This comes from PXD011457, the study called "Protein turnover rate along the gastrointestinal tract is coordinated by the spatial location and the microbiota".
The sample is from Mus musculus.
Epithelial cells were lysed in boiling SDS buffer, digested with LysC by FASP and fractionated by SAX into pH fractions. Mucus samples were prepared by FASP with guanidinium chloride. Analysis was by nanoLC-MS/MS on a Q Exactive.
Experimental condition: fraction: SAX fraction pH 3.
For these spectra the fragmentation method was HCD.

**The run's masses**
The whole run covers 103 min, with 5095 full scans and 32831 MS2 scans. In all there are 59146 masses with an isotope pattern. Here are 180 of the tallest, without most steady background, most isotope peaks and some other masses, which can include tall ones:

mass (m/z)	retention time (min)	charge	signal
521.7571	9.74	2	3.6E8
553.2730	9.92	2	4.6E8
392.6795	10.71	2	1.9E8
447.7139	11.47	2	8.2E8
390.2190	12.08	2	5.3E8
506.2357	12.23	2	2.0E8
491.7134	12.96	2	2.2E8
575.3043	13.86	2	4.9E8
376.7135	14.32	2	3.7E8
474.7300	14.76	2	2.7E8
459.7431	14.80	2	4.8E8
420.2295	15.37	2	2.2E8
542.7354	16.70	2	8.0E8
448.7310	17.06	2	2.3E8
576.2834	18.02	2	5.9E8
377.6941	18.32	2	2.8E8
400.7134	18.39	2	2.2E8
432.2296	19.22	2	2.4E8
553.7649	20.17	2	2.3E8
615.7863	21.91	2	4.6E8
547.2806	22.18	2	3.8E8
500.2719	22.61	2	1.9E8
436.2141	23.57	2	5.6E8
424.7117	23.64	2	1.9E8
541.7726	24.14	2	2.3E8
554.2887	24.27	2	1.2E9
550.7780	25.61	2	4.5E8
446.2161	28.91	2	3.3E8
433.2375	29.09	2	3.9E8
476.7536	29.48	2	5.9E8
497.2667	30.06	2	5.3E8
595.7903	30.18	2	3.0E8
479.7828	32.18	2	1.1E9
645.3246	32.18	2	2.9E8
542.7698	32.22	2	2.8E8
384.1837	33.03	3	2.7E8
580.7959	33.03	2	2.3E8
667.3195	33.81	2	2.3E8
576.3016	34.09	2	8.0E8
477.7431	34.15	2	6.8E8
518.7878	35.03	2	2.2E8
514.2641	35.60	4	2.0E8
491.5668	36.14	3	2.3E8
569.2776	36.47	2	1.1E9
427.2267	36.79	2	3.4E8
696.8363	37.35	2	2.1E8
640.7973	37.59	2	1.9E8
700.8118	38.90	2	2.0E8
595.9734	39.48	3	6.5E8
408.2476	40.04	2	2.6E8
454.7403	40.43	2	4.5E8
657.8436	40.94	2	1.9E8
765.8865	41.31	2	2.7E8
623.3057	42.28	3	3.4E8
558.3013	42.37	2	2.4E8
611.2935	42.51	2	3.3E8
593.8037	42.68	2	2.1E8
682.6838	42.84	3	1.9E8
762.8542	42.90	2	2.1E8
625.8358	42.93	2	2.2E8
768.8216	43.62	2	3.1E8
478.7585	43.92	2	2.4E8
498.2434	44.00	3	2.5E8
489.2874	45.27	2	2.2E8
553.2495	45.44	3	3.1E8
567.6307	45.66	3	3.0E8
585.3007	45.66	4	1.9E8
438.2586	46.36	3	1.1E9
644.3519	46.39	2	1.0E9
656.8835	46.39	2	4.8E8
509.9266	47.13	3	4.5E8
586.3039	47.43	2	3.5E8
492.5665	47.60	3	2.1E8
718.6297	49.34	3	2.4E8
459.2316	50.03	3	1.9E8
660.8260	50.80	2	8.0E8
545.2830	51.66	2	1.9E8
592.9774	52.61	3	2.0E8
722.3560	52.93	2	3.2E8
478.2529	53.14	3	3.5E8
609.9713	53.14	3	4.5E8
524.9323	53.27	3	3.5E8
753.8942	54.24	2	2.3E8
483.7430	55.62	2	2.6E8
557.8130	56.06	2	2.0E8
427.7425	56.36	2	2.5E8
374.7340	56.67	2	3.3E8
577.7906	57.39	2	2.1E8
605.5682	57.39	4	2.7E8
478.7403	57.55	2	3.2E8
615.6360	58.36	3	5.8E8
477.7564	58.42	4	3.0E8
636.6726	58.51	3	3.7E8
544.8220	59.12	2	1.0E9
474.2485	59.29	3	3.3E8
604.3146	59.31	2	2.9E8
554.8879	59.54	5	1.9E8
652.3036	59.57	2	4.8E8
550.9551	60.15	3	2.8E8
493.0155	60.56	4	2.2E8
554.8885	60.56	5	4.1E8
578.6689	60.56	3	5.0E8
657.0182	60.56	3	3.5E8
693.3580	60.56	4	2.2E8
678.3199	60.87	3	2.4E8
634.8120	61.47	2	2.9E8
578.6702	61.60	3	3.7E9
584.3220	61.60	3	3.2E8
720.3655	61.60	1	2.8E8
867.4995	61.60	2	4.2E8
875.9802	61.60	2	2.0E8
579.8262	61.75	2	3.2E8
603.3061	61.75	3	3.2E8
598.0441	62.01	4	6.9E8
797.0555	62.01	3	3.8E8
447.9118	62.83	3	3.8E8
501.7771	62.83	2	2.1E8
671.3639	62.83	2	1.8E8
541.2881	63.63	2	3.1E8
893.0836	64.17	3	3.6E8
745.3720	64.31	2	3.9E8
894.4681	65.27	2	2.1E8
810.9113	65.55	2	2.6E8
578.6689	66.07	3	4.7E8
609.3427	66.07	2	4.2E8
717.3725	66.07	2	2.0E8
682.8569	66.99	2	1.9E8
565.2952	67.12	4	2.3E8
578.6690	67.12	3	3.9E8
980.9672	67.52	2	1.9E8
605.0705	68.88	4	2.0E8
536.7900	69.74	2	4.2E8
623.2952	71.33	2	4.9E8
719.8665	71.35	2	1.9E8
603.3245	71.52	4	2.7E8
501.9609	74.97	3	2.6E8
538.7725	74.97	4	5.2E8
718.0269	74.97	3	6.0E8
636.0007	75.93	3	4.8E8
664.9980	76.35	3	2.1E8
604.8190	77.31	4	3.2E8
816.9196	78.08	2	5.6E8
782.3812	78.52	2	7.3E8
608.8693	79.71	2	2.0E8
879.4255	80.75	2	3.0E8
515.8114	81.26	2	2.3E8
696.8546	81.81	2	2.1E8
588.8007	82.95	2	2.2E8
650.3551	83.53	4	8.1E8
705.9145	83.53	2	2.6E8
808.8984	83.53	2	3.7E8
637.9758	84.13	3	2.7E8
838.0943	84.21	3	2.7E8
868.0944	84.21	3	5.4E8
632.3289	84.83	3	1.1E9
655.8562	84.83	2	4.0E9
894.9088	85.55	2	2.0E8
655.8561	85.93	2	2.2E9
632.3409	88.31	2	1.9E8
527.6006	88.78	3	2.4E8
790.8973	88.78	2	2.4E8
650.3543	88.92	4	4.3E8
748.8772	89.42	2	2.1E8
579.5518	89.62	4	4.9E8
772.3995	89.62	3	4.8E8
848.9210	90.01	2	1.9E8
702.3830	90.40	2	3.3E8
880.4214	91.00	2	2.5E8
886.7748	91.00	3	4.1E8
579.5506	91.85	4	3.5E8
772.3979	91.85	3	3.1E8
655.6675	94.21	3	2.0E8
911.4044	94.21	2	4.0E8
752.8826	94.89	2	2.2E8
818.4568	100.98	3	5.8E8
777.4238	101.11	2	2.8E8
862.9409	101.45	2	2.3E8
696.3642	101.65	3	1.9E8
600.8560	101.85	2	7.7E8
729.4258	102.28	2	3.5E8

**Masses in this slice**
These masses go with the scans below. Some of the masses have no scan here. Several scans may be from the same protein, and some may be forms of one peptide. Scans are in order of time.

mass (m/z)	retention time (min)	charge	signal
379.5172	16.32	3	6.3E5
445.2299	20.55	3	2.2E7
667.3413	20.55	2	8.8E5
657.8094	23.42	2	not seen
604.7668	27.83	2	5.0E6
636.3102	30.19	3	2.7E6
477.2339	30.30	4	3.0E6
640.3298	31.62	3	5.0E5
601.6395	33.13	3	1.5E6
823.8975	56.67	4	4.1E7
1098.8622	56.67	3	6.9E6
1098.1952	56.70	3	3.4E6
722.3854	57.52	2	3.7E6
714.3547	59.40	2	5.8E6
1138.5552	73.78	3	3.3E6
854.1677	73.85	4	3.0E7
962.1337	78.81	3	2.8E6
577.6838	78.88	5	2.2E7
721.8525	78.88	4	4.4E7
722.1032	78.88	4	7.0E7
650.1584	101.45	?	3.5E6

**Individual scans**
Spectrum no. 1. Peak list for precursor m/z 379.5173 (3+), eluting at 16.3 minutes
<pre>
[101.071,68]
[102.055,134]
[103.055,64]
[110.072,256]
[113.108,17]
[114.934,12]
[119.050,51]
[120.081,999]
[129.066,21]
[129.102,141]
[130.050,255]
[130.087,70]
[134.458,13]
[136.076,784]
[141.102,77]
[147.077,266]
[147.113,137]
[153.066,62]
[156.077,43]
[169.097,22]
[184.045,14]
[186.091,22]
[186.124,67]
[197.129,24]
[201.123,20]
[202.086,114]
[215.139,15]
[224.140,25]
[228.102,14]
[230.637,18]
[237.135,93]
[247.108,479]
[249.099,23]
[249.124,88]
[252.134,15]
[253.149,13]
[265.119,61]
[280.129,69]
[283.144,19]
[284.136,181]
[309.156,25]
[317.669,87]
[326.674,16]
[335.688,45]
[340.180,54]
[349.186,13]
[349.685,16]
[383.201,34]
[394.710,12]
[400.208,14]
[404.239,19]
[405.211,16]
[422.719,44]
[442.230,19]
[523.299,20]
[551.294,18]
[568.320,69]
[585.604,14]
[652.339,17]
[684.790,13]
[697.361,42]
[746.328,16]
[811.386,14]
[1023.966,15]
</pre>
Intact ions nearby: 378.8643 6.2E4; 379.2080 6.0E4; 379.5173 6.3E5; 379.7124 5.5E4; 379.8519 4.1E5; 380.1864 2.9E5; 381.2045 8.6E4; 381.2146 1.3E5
Peptide call: EYFEK[Carbamidomethyl]VHQ (confidence 75%)
Marked peaks: 101.071 immonium Q | 102.055 a1 | 110.072 immonium H | 120.081 immonium F | 129.066 y1-H2O | 130.050 y1-NH3 | 136.076 immonium Y | 147.077 y1 | 237.135 int VH | 265.119 a2 | 284.136 y2 | 340.180 y5-H2O(2+) | 349.186 y5(2+) | 383.201 y3 | 422.719 y6(2+) | 551.294 y4-NH3 | 568.320 y4 | 697.361 y5

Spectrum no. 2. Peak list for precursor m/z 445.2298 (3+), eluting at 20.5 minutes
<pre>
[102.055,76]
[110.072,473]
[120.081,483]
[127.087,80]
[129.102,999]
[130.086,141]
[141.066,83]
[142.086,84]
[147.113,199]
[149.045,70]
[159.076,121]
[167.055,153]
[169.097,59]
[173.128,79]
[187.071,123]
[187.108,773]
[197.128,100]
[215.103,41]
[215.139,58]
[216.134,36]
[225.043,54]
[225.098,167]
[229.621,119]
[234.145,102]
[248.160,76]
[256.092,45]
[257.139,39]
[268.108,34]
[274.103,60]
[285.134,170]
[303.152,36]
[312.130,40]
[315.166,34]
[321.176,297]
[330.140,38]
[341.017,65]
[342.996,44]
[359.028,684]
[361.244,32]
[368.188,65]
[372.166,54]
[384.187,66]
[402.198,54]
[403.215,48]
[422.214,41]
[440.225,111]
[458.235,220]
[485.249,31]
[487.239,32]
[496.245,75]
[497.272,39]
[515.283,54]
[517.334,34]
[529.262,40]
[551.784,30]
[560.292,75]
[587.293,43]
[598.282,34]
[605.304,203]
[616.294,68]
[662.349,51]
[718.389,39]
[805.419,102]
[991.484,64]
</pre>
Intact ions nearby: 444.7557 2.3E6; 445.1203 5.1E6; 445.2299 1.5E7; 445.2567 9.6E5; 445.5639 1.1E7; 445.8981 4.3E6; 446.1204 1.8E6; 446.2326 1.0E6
Peptide call: DVKGESLFHSSK (confidence 99%)
Marked peaks: 102.055 immonium E | 110.072 immonium H | 120.081 immonium F | 129.102 y1-H2O | 130.086 y1-NH3 | 147.113 y1 | 159.076 int GE-CO | 187.071 int GE | 187.108 a2 | 215.103 b2 | 216.134 y2-H2O | 225.098 int HS | 229.621 y4(2+) | 234.145 y2 | 256.092 int GES-H2O | 257.139 int FH-CO | 274.103 int GES | 285.134 int FH | 303.152 y5(2+) | 312.130 int HSS | 315.166 int KGE | 321.176 y3 | 372.166 int FHS | 402.198 int KGES | 403.215 y7(2+) | 440.225 y4-H2O | 458.235 y4 | 485.249 int SLFH | 487.239 y9-H2O(2+) | 496.245 y9(2+) | 529.262 b5 | 551.784 y10-NH3(2+) | 560.292 y10(2+) | 587.293 y5-H2O | 598.282 b6-H2O | 605.304 y5 | 616.294 b6 | 718.389 y6 | 805.419 y7 | 991.484 y9

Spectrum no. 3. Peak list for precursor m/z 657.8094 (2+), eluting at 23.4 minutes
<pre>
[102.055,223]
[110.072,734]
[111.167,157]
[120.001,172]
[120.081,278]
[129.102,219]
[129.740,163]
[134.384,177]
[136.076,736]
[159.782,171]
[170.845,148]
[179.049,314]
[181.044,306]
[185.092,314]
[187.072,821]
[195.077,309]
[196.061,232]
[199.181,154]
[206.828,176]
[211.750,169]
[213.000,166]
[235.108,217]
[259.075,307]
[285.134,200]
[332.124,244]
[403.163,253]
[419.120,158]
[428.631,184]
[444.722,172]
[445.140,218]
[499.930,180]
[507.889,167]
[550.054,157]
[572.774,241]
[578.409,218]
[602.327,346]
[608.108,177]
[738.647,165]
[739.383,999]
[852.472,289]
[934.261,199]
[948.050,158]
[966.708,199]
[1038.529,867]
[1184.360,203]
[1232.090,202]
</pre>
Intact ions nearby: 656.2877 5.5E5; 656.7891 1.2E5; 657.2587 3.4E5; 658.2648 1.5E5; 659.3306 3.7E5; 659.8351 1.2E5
Peptide call: EM[Oxidation]GEIHRELNA (confidence 90%)
Marked peaks: 102.055 a1 | 110.072 immonium H | 187.072 y2-NH3 | 259.075 b2-H2O | 445.140 b4-H2O | 602.327 y5 | 739.383 y6 | 852.472 y7 | 1038.529 y9

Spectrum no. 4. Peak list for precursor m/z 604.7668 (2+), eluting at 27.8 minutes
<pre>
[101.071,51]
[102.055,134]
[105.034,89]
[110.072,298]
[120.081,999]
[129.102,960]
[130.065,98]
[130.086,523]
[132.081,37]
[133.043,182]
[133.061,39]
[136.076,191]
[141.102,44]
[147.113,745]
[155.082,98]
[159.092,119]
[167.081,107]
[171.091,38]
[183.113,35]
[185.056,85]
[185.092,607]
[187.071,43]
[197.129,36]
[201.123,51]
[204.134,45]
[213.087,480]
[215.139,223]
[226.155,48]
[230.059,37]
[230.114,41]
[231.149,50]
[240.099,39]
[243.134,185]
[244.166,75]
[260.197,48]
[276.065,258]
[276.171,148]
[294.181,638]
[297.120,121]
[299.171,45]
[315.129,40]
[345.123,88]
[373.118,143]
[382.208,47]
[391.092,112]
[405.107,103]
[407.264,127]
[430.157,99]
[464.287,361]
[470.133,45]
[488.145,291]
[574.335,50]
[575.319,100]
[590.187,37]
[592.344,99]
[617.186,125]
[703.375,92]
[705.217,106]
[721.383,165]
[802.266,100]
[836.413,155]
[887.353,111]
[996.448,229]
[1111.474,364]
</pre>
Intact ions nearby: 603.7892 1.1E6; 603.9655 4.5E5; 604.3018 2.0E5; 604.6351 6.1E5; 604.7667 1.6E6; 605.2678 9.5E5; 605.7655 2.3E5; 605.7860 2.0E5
Peptide call: PDC[Carbamidomethyl]DEQGLFK (confidence 99%)
Marked peaks: 101.071 immonium Q | 102.055 immonium E | 120.081 immonium F | 129.102 y1-H2O | 130.086 y1-NH3 | 133.043 immonium C(cam) | 147.113 y1 | 185.092 a2 | 213.087 b2 | 276.065 int DC[Carbamidomethyl] | 276.171 y2-H2O | 294.181 y2 | 297.120 int EQG-H2O | 299.171 int QGL | 315.129 int EQG | 345.123 a3 | 373.118 b3 | 391.092 int DC[Carbamidomethyl]D | 405.107 int C[Carbamidomethyl]DE | 407.264 y3 | 430.157 int DEQG | 464.287 y4 | 470.133 b4-H2O | 488.145 b4 | 575.319 y5-NH3 | 592.344 y5 | 617.186 b5 | 703.375 y6-H2O | 721.383 y6 | 802.266 b7 | 836.413 y7 | 996.448 y8 | 1111.474 y9

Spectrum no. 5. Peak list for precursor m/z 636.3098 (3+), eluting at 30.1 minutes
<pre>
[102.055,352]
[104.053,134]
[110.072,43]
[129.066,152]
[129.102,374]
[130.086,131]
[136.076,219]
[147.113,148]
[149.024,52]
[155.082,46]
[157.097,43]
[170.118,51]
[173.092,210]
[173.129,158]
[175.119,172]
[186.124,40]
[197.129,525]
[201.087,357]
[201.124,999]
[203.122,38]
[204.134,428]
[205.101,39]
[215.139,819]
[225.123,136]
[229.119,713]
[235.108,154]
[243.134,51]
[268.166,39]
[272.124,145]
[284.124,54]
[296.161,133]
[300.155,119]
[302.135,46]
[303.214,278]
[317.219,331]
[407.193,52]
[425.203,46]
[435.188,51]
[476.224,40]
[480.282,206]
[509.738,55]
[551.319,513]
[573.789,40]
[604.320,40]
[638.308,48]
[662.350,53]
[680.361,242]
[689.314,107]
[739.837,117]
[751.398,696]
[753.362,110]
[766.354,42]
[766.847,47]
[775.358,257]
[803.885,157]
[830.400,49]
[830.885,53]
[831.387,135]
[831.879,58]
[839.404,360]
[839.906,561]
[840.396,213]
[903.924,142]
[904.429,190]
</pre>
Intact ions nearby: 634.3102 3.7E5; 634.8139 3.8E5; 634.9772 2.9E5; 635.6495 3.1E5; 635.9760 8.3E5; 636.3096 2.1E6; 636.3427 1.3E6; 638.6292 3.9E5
Peptide call: VEATMVEQREEWDRK picked at isotope +1 (confidence 99%)
Marked peaks: 102.055 immonium E | 104.053 immonium M | 129.102 y1-H2O | 130.086 y1-NH3 | 147.113 y1 | 201.124 a2 | 229.119 b2 | 284.124 int EAT-H2O | 300.155 b3 | 302.135 int EAT | 303.214 y2 | 573.789 y8(2+) | 604.320 y4 | 638.308 y9(2+) | 753.362 y11(2+) | 803.885 y12(2+) | 830.400 y13-H2O(2+) | 830.885 y13-NH3(2+) | 831.387 y13-NH3(2+) M+1 | 839.404 y13(2+) | 839.906 y13(2+) M+1 | 903.924 y14(2+) | 904.429 y14(2+) M+1

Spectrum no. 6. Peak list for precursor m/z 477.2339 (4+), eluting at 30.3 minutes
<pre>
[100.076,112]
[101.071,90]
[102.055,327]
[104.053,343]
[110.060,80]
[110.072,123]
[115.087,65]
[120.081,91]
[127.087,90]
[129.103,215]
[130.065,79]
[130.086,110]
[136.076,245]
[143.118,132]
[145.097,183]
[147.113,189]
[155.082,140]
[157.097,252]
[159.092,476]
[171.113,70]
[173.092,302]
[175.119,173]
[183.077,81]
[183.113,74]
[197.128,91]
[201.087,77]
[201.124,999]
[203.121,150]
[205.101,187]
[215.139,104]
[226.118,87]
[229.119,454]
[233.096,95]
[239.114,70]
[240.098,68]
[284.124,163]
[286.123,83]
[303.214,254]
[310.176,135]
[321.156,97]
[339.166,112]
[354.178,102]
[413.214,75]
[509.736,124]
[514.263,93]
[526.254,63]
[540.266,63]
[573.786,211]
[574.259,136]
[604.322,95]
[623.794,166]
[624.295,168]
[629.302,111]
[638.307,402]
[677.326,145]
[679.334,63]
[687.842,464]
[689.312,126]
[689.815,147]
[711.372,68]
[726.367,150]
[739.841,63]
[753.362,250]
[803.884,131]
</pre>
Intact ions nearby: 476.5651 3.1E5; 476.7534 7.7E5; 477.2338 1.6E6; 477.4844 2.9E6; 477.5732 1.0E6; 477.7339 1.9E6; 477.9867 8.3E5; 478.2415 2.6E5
Peptide call: VEATMVEQREEWDRK (confidence 99%)
Marked peaks: 101.071 immonium Q | 102.055 immonium E | 104.053 immonium M | 129.103 y1-H2O | 130.086 y1-NH3 | 145.097 int AT-CO | 147.113 y1 | 155.082 int AT-H2O | 159.092 immonium W | 173.092 int AT | 183.077 int EA-H2O | 201.087 int EA | 201.124 a2 | 205.101 int TM-CO | 229.119 b2 | 233.096 int TM | 303.214 y2 | 573.786 y8(2+) | 604.322 y4 | 629.302 y9-H2O(2+) | 638.307 y9(2+) | 679.334 y10-NH3(2+) | 687.842 y10(2+) | 753.362 y11(2+) | 803.884 y12(2+)

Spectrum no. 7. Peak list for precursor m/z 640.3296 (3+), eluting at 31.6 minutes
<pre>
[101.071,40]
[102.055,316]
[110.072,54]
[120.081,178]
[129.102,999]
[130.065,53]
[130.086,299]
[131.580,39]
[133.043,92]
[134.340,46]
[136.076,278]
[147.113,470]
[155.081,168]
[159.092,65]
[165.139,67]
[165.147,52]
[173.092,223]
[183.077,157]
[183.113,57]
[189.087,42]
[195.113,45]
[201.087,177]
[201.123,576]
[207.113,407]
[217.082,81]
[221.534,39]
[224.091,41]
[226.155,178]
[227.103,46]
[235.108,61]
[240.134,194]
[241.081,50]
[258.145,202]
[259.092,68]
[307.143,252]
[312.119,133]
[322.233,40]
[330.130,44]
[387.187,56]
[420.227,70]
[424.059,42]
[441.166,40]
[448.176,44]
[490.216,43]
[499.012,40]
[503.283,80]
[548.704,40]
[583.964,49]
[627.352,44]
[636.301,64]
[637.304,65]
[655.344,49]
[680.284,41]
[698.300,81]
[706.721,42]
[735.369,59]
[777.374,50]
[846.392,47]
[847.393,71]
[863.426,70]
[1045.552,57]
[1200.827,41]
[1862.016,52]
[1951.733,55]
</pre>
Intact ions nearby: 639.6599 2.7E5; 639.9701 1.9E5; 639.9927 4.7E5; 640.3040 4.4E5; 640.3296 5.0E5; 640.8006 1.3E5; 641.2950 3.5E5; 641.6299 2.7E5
Peptide call: unknown

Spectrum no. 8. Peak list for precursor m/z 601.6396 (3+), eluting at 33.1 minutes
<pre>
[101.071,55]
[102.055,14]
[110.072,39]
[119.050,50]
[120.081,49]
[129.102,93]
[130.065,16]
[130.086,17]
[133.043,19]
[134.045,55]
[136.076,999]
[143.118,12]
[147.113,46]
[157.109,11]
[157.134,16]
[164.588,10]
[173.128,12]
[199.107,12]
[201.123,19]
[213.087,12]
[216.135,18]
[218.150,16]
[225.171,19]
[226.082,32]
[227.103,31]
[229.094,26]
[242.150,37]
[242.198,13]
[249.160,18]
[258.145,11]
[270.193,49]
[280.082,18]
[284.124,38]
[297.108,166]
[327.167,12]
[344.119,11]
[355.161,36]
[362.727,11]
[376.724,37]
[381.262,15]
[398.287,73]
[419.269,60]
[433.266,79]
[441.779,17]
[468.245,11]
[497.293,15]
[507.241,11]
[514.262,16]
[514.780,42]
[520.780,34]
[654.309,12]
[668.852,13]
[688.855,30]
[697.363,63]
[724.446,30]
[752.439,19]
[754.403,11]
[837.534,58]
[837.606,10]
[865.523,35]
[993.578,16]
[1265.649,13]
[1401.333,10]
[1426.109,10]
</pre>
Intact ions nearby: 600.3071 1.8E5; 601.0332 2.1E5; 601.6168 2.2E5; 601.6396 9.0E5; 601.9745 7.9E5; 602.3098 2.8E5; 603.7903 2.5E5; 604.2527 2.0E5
Peptide call: RIKPEGAIQNNDGLYD (confidence 99%)
Marked peaks: 101.071 immonium Q | 102.055 immonium E | 134.045 y1 | 136.076 immonium Y | 199.107 int PE-CO | 227.103 int PE | 229.094 int NN | 242.150 int IQ | 242.198 a2 | 270.193 b2 | 284.124 int PEG | 297.108 y2 | 344.119 int NND | 355.161 int PEGA | 376.724 b7(2+) | 381.262 b3-NH3 | 398.287 b3 | 433.266 b8(2+) | 468.245 int PEGAI | 497.293 b9(2+) | 668.852 b12(2+) | 688.855 b13-NH3(2+) | 697.363 b13(2+) | 724.446 a7 | 752.439 b7 | 837.534 a8 | 865.523 b8 | 993.578 b9

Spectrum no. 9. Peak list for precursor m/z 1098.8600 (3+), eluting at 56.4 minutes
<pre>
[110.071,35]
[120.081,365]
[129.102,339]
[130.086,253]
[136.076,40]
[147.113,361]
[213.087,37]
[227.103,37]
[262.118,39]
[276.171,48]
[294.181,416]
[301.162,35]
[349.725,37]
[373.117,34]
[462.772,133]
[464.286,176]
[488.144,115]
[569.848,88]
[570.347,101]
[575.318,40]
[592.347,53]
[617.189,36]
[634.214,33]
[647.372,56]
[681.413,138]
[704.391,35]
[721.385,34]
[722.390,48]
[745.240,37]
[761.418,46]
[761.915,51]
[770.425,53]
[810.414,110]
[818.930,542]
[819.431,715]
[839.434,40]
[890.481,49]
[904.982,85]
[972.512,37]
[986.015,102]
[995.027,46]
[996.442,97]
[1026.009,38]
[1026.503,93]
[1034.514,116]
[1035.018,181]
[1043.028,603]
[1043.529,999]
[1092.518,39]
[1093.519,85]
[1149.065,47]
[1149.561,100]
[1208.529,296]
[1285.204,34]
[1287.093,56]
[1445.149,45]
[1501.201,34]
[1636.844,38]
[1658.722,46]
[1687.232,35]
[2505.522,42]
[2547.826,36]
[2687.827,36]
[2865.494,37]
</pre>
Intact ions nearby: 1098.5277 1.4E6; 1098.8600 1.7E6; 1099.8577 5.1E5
Peptide call: SGRRIKPEGAIQNNDGLYDPDC[Carbamidomethyl]DEQGLFK picked at isotope +2 (confidence 90%); SGRRIKPEGAIQNN[Deamidated]DGLYDPDC[Carbamidomethyl]DEQGLFK picked at isotope +1 (confidence 5%)
A deamidated peptide is hard to tell from a heavier isotope of the unmodified one.
Marked peaks, assuming the first: 120.081 immonium F | 129.102 y1-H2O | 130.086 y1-NH3 | 136.076 immonium Y | 147.113 y1 | 213.087 int DP | 227.103 int PE | 276.171 y2-H2O | 294.181 y2 | 301.162 b3 | 349.725 b6(2+) | 373.117 int PDC[Carbamidomethyl] | 462.772 b8(2+) | 464.286 y4 | 488.144 int DPDC[Carbamidomethyl] | 570.347 b5 | 575.318 y5-NH3 | 592.347 y5 | 617.189 int PDC[Carbamidomethyl]DE | 647.372 b12(2+) | 681.413 b6-NH3 | 704.391 b13(2+) | 721.385 y6 | 722.390 y6 M+1 | 761.418 b14(2+) | 761.915 b14(2+) M+1 | 810.414 b15-NH3(2+) | 818.930 b15(2+) | 819.431 b15(2+) M+1 | 996.442 y8 | 1034.514 b19-NH3(2+) | 1035.018 b19-NH3(2+) M+1 | 1043.028 b19(2+) | 1043.529 b19(2+) M+1 | 1092.518 precursor-NH3(3+) | 1149.065 b21(2+) | 1149.561 b21(2+) M+1 | 1208.529 y10 | 1636.844 b15

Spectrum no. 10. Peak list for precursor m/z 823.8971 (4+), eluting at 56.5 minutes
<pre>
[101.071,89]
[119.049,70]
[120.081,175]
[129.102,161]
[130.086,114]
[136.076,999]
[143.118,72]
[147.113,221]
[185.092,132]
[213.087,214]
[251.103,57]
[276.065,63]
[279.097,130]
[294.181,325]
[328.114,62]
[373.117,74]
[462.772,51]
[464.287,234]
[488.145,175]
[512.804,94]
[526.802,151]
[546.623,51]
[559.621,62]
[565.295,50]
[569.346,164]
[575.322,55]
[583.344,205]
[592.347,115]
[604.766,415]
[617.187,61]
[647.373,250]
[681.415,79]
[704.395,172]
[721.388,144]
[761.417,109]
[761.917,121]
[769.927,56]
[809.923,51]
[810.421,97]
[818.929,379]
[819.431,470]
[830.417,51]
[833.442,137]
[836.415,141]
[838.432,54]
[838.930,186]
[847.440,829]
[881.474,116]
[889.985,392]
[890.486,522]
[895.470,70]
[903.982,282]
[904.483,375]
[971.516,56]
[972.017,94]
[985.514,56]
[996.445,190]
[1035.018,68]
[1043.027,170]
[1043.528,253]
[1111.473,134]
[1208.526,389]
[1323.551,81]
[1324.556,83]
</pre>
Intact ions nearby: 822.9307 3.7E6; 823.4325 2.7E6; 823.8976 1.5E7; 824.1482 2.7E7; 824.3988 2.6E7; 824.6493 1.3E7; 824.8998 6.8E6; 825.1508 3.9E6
Against scan 4, this peptide measures about 2084.04 Da heavier. The peaks in common include that scan's y1, y2, y4, y5, y6, y7, y8 and y9.
Peptide call: SGRRIKPEGAIQNNDGLYDPDC[Carbamidomethyl]DEQGLFK (confidence 99%)
Marked peaks: 101.071 immonium Q | 120.081 immonium F | 129.102 y1-H2O | 130.086 y1-NH3 | 136.076 immonium Y | 147.113 y1 | 185.092 int DP-CO | 213.087 int DP | 251.103 int YD-CO | 276.065 int DC[Carbamidomethyl] | 279.097 int YD | 294.181 y2 | 328.114 int DPD | 373.117 int PDC[Carbamidomethyl] | 462.772 b8(2+) | 464.287 y4 | 488.145 int DPDC[Carbamidomethyl] | 526.802 b10(2+) | 565.295 b16(3+) | 575.322 y5-NH3 | 583.344 b11(2+) | 592.347 y5 | 604.766 y10(2+) | 617.187 int PDC[Carbamidomethyl]DE | 647.373 b12(2+) | 681.415 b6-NH3 | 704.395 b13(2+) | 721.388 y6 | 761.417 b14(2+) | 761.917 b14(2+) M+1 | 809.923 b15-H2O(2+) | 810.421 b15-NH3(2+) | 818.929 b15(2+) | 819.431 b15(2+) M+1 | 836.415 y7 | 838.432 b16-H2O(2+) | 838.930 b16-NH3(2+) | 847.440 b16(2+) | 895.470 b17-NH3(2+) | 903.982 b17(2+) | 904.483 b17(2+) M+1 | 985.514 b18(2+) | 996.445 y8 | 1043.027 b19(2+) | 1043.528 b19(2+) M+1 | 1111.473 y9 | 1208.526 y10 | 1323.551 y11 | 1324.556 y11 M+1

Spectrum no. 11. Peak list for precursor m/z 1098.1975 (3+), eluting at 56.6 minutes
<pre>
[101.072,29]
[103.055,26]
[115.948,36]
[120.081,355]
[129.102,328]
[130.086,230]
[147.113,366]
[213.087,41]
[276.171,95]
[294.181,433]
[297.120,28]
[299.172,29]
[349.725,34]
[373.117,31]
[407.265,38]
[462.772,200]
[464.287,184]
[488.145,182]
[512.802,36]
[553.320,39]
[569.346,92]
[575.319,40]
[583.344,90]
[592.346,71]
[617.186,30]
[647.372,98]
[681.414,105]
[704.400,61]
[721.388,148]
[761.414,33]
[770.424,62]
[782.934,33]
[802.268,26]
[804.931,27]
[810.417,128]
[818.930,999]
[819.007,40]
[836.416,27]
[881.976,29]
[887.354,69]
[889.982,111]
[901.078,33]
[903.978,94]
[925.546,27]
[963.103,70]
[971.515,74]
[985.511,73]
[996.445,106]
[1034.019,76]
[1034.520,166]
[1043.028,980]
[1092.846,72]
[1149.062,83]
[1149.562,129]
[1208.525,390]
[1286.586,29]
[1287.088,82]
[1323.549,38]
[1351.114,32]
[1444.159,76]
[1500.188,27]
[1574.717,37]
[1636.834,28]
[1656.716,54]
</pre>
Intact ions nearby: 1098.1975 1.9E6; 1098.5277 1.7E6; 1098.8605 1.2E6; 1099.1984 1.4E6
The same neutral mass as scan 10, in a different charge state and at about the same time. Shared peaks include scan 10's y2, y4, y5, y6, y7, y8, y10 and y11.
Peptide call: SGRRIKPEGAIQNNDGLYDPDC[Carbamidomethyl]DEQGLFK (confidence 99%)
Marked peaks: 101.072 immonium Q | 120.081 immonium F | 129.102 y1-H2O | 130.086 y1-NH3 | 147.113 y1 | 213.087 int DP | 276.171 y2-H2O | 294.181 y2 | 299.172 int QGL | 349.725 b6(2+) | 373.117 int PDC[Carbamidomethyl] | 407.265 y3 | 462.772 b8(2+) | 464.287 y4 | 488.145 int DPDC[Carbamidomethyl] | 553.320 b5-NH3 | 575.319 y5-NH3 | 583.344 b11(2+) | 592.346 y5 | 617.186 int PDC[Carbamidomethyl]DE | 647.372 b12(2+) | 681.414 b6-NH3 | 704.400 b13(2+) | 721.388 y6 | 761.414 b14(2+) | 810.417 b15-NH3(2+) | 818.930 b15(2+) | 836.416 y7 | 903.978 b17(2+) | 985.511 b18(2+) | 996.445 y8 | 1034.019 b19-H2O(2+) | 1034.520 b19-NH3(2+) | 1043.028 b19(2+) | 1149.062 b21(2+) | 1149.562 b21(2+) M+1 | 1208.525 y10 | 1286.586 b23(2+) | 1287.088 b23(2+) M+1 | 1323.549 y11 | 1351.114 b24(2+) | 1500.188 b27(2+) | 1656.716 y14

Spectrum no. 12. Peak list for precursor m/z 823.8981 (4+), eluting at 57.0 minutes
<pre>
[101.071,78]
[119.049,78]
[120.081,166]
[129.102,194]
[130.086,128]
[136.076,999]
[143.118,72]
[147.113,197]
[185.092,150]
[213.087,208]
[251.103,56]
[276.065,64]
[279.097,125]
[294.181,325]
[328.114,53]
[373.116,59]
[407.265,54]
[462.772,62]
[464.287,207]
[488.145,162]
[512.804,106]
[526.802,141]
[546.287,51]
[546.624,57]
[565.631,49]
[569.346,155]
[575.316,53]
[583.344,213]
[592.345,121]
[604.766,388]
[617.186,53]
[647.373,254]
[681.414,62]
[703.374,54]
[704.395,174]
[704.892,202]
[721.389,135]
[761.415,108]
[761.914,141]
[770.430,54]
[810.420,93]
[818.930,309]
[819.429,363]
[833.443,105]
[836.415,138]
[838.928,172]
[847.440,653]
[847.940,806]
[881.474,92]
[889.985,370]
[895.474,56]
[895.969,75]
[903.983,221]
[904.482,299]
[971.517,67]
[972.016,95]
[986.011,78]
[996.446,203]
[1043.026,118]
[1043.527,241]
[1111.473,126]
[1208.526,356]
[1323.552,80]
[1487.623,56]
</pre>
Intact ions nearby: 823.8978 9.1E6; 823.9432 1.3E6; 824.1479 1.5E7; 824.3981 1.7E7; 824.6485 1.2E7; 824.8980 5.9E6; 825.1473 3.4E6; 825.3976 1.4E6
The same precursor as scan 10. Recurring here: that scan's y5, y6, y7, y8, y9, y10, y10(2+) and y11.
Peptide call: SGRRIKPEGAIQNNDGLYDPDC[Carbamidomethyl]DEQGLFK (confidence 99%)
Marked peaks: 101.071 immonium Q | 120.081 immonium F | 129.102 y1-H2O | 130.086 y1-NH3 | 136.076 immonium Y | 147.113 y1 | 185.092 int DP-CO | 213.087 int DP | 251.103 int YD-CO | 276.065 int DC[Carbamidomethyl] | 279.097 int YD | 294.181 y2 | 328.114 int DPD | 373.116 int PDC[Carbamidomethyl] | 407.265 y3 | 462.772 b8(2+) | 464.287 y4 | 488.145 int DPDC[Carbamidomethyl] | 526.802 b10(2+) | 546.287 b15(3+) | 546.624 b15(3+) M+1 | 575.316 y5-NH3 | 583.344 b11(2+) | 592.345 y5 | 604.766 y10(2+) | 617.186 int PDC[Carbamidomethyl]DE | 647.373 b12(2+) | 681.414 b6-NH3 | 703.374 y6-H2O | 704.395 b13(2+) | 704.892 b13(2+) M+1 | 721.389 y6 | 761.415 b14(2+) | 761.914 b14(2+) M+1 | 810.420 b15-NH3(2+) | 818.930 b15(2+) | 819.429 b15(2+) M+1 | 836.415 y7 | 838.928 b16-NH3(2+) | 847.440 b16(2+) | 847.940 b16(2+) M+1 | 895.474 b17-NH3(2+) | 895.969 b17-NH3(2+) M+1 | 903.983 b17(2+) | 904.482 b17(2+) M+1 | 996.446 y8 | 1043.026 b19(2+) | 1043.527 b19(2+) M+1 | 1111.473 y9 | 1208.526 y10 | 1323.552 y11

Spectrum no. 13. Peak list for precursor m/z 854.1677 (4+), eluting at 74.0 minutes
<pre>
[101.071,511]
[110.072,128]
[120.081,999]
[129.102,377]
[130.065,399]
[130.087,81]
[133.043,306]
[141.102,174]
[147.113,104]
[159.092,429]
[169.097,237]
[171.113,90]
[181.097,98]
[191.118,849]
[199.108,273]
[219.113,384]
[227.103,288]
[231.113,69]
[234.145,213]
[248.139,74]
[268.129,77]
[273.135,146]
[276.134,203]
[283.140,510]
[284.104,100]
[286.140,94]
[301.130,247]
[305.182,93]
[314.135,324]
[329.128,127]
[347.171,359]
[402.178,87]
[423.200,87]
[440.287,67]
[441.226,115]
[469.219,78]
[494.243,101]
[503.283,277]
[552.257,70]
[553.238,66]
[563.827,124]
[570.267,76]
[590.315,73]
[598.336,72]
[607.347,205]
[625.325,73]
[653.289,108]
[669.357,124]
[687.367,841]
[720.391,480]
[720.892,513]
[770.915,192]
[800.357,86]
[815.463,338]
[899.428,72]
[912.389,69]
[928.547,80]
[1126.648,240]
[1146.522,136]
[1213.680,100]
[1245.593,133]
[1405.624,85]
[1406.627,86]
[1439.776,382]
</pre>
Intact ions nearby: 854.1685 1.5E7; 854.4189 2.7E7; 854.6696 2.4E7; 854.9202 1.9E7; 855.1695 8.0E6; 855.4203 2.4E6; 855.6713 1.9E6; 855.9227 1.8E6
Peptide call: AFQFVETHGEVC[Carbamidomethyl]PANWTPESPTIKPSPTASK (confidence 99%)
Marked peaks: 101.071 immonium Q | 110.072 immonium H | 120.081 immonium F | 129.102 y1-H2O | 130.087 y1-NH3 | 133.043 immonium C(cam) | 141.102 int PA-CO | 147.113 y1 | 159.092 immonium W | 169.097 int PA | 171.113 int TP-CO | 181.097 int TP-H2O | 191.118 a2 | 199.108 int TP | 219.113 b2 | 227.103 int PE | 234.145 y2 | 248.139 int FQ-CO | 268.129 int GEV-H2O | 273.135 int NW-CO | 276.134 int FQ | 283.140 int PAN | 286.140 int GEV | 301.130 int NW | 305.182 y3 | 314.135 int PES | 329.128 int C[Carbamidomethyl]PA | 347.171 b3 | 402.178 int NWT | 423.200 int FQF | 440.287 int PTIK | 469.219 int PANW | 494.243 b4 | 503.283 y5 | 563.827 y11(2+) | 570.267 int PANWT | 590.315 y6 | 598.336 y12-H2O(2+) | 607.347 y12(2+) | 669.357 y7-H2O | 687.367 y7 | 720.391 y14(2+) | 720.892 y14(2+) M+1 | 770.915 y15(2+) | 815.463 y8 | 928.547 y9 | 1126.648 y11 | 1146.522 b10 | 1213.680 y12 | 1245.593 b11 | 1405.624 b12 | 1406.627 b12 M+1 | 1439.776 y14

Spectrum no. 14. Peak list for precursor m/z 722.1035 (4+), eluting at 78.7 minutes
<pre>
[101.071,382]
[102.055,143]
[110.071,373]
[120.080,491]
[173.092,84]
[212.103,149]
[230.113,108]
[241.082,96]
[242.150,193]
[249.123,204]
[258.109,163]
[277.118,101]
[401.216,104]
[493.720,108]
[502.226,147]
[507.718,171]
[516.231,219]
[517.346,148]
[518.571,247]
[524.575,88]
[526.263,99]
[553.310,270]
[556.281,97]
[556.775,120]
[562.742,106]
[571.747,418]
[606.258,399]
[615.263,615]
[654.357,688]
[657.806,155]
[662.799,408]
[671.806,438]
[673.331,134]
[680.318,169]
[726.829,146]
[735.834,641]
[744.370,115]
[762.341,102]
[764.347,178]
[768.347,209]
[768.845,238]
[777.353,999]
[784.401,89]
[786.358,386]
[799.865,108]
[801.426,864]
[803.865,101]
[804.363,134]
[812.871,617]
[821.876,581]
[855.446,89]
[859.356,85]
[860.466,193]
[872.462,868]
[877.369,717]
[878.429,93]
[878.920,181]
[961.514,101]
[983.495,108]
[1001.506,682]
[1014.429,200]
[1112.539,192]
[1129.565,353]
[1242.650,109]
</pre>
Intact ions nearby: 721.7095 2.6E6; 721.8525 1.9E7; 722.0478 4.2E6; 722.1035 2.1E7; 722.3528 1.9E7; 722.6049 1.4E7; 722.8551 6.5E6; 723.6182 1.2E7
Peptide call: ERESPYDHQSLQTALQEAFTSRYK picked at isotope +1 (confidence 99%)
Marked peaks: 101.071 immonium Q | 102.055 a1 | 110.071 immonium H | 120.080 immonium F | 173.092 int TA | 212.103 int QT-H2O | 230.113 int QT | 242.150 int LQ | 249.123 int FT | 258.109 int QE | 401.216 y6(2+) | 502.226 b4 | 507.718 b8(2+) | 524.575 b13(3+) | 553.310 y4 | 556.281 y9-H2O(2+) | 556.775 y9-NH3(2+) | 562.742 b9-H2O(2+) | 571.747 b9(2+) | 606.258 b10-H2O(2+) | 615.263 b10(2+) | 654.357 y5 | 662.799 b11-H2O(2+) | 671.806 b11(2+) | 726.829 b12-H2O(2+) | 735.834 b12(2+) | 762.341 b6 | 777.353 b13-H2O(2+) | 784.401 y6-NH3 | 786.358 b13(2+) | 801.426 y6 | 812.871 b14-H2O(2+) | 821.876 b14(2+) | 859.356 b7-H2O | 872.462 y7 | 877.369 b7 | 983.495 y8-H2O | 1001.506 y8 | 1014.429 b8 | 1112.539 y9-NH3 | 1129.565 y9 | 1242.650 y10

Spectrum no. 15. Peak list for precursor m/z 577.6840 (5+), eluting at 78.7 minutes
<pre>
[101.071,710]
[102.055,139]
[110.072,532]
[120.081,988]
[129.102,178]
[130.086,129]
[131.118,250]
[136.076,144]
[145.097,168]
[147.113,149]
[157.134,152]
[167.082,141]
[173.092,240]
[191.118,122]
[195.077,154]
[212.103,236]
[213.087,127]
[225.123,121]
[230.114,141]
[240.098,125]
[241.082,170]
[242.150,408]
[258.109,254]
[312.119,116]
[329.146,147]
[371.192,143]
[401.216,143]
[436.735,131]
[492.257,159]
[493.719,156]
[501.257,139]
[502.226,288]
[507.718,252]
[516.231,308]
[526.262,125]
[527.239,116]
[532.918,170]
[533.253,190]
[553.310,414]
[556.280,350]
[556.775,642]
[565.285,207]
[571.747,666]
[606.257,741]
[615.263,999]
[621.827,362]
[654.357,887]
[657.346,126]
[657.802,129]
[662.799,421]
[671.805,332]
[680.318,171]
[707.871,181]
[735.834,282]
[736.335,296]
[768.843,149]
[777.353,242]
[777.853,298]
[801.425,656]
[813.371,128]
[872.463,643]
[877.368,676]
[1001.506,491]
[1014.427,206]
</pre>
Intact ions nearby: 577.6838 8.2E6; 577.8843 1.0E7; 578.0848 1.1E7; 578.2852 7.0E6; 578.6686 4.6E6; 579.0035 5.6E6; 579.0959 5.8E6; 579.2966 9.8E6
Peptide call: ERESPYDHQSLQTALQEAFTSRYK (confidence 99%)
Marked peaks: 101.071 immonium Q | 102.055 a1 | 110.072 immonium H | 120.081 immonium F | 129.102 y1-H2O | 130.086 y1-NH3 | 136.076 immonium Y | 145.097 int TA-CO | 147.113 y1 | 173.092 int TA | 212.103 int QT-H2O | 230.114 int QT | 240.098 int QE-H2O | 242.150 int LQ | 258.109 int QE | 329.146 int QEA | 371.192 int LQE | 401.216 y6(2+) | 436.735 y7(2+) | 492.257 int FTSR | 501.257 y8(2+) | 502.226 b4 | 507.718 b8(2+) | 553.310 y4 | 556.280 y9-H2O(2+) | 556.775 y9-NH3(2+) | 565.285 y9(2+) | 571.747 b9(2+) | 606.257 b10-H2O(2+) | 615.263 b10(2+) | 621.827 y10(2+) | 654.357 y5 | 657.346 y11(2+) | 662.799 b11-H2O(2+) | 671.805 b11(2+) | 707.871 y12(2+) | 735.834 b12(2+) | 736.335 b12(2+) M+1 | 777.353 b13-H2O(2+) | 777.853 b13-H2O(2+) M+1 | 801.425 y6 | 872.463 y7 | 877.368 b7 | 1001.506 y8 | 1014.427 b8

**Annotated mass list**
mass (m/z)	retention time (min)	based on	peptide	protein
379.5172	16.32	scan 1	EYFEK[Carbamidomethyl]VHQ (uncertain)	Prdx3, if the peptide is right
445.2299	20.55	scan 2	DVKGESLFHSSK	Epcam
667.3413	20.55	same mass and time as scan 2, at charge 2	DVKGESLFHSSK	Epcam
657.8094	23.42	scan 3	EM[Oxidation]GEIHRELNA	Epcam
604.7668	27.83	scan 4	PDC[Carbamidomethyl]DEQGLFK	Epcam
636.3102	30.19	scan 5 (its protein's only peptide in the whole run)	VEATMVEQREEWDRK picked at isotope +1	Mrps5 (rests on one peptide)
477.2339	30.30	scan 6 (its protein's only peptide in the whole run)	VEATMVEQREEWDRK	Mrps5 (rests on one peptide)
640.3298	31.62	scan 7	unassigned	-
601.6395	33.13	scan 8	RIKPEGAIQNNDGLYD	Epcam
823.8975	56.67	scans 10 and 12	SGRRIKPEGAIQNNDGLYDPDC[Carbamidomethyl]DEQGLFK	Epcam
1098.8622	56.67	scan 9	SGRRIKPEGAIQNNDGLYDPDC[Carbamidomethyl]DEQGLFK picked at isotope +2	Epcam
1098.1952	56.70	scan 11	SGRRIKPEGAIQNNDGLYDPDC[Carbamidomethyl]DEQGLFK	Epcam
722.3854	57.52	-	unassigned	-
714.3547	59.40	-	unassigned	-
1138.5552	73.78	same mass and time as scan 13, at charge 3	AFQFVETHGEVC[Carbamidomethyl]PANWTPESPTIKPSPTASK	Prdx3
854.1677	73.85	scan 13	AFQFVETHGEVC[Carbamidomethyl]PANWTPESPTIKPSPTASK	Prdx3
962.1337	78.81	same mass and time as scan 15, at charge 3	ERESPYDHQSLQTALQEAFTSRYK	Epcam
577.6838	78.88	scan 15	ERESPYDHQSLQTALQEAFTSRYK	Epcam
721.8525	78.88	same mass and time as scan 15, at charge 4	ERESPYDHQSLQTALQEAFTSRYK	Epcam
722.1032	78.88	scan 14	ERESPYDHQSLQTALQEAFTSRYK picked at isotope +1	Epcam
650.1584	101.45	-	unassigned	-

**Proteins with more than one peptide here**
- Scans 2, 3, 4, 8, 9, 10, 11, 12, 14 and 15: 6 peptides of Epithelial cell adhesion molecule (Epcam, Q99JW5). These scans cover residues 78-106, 152-175, 219-230 and 305-315 of its 315 residues.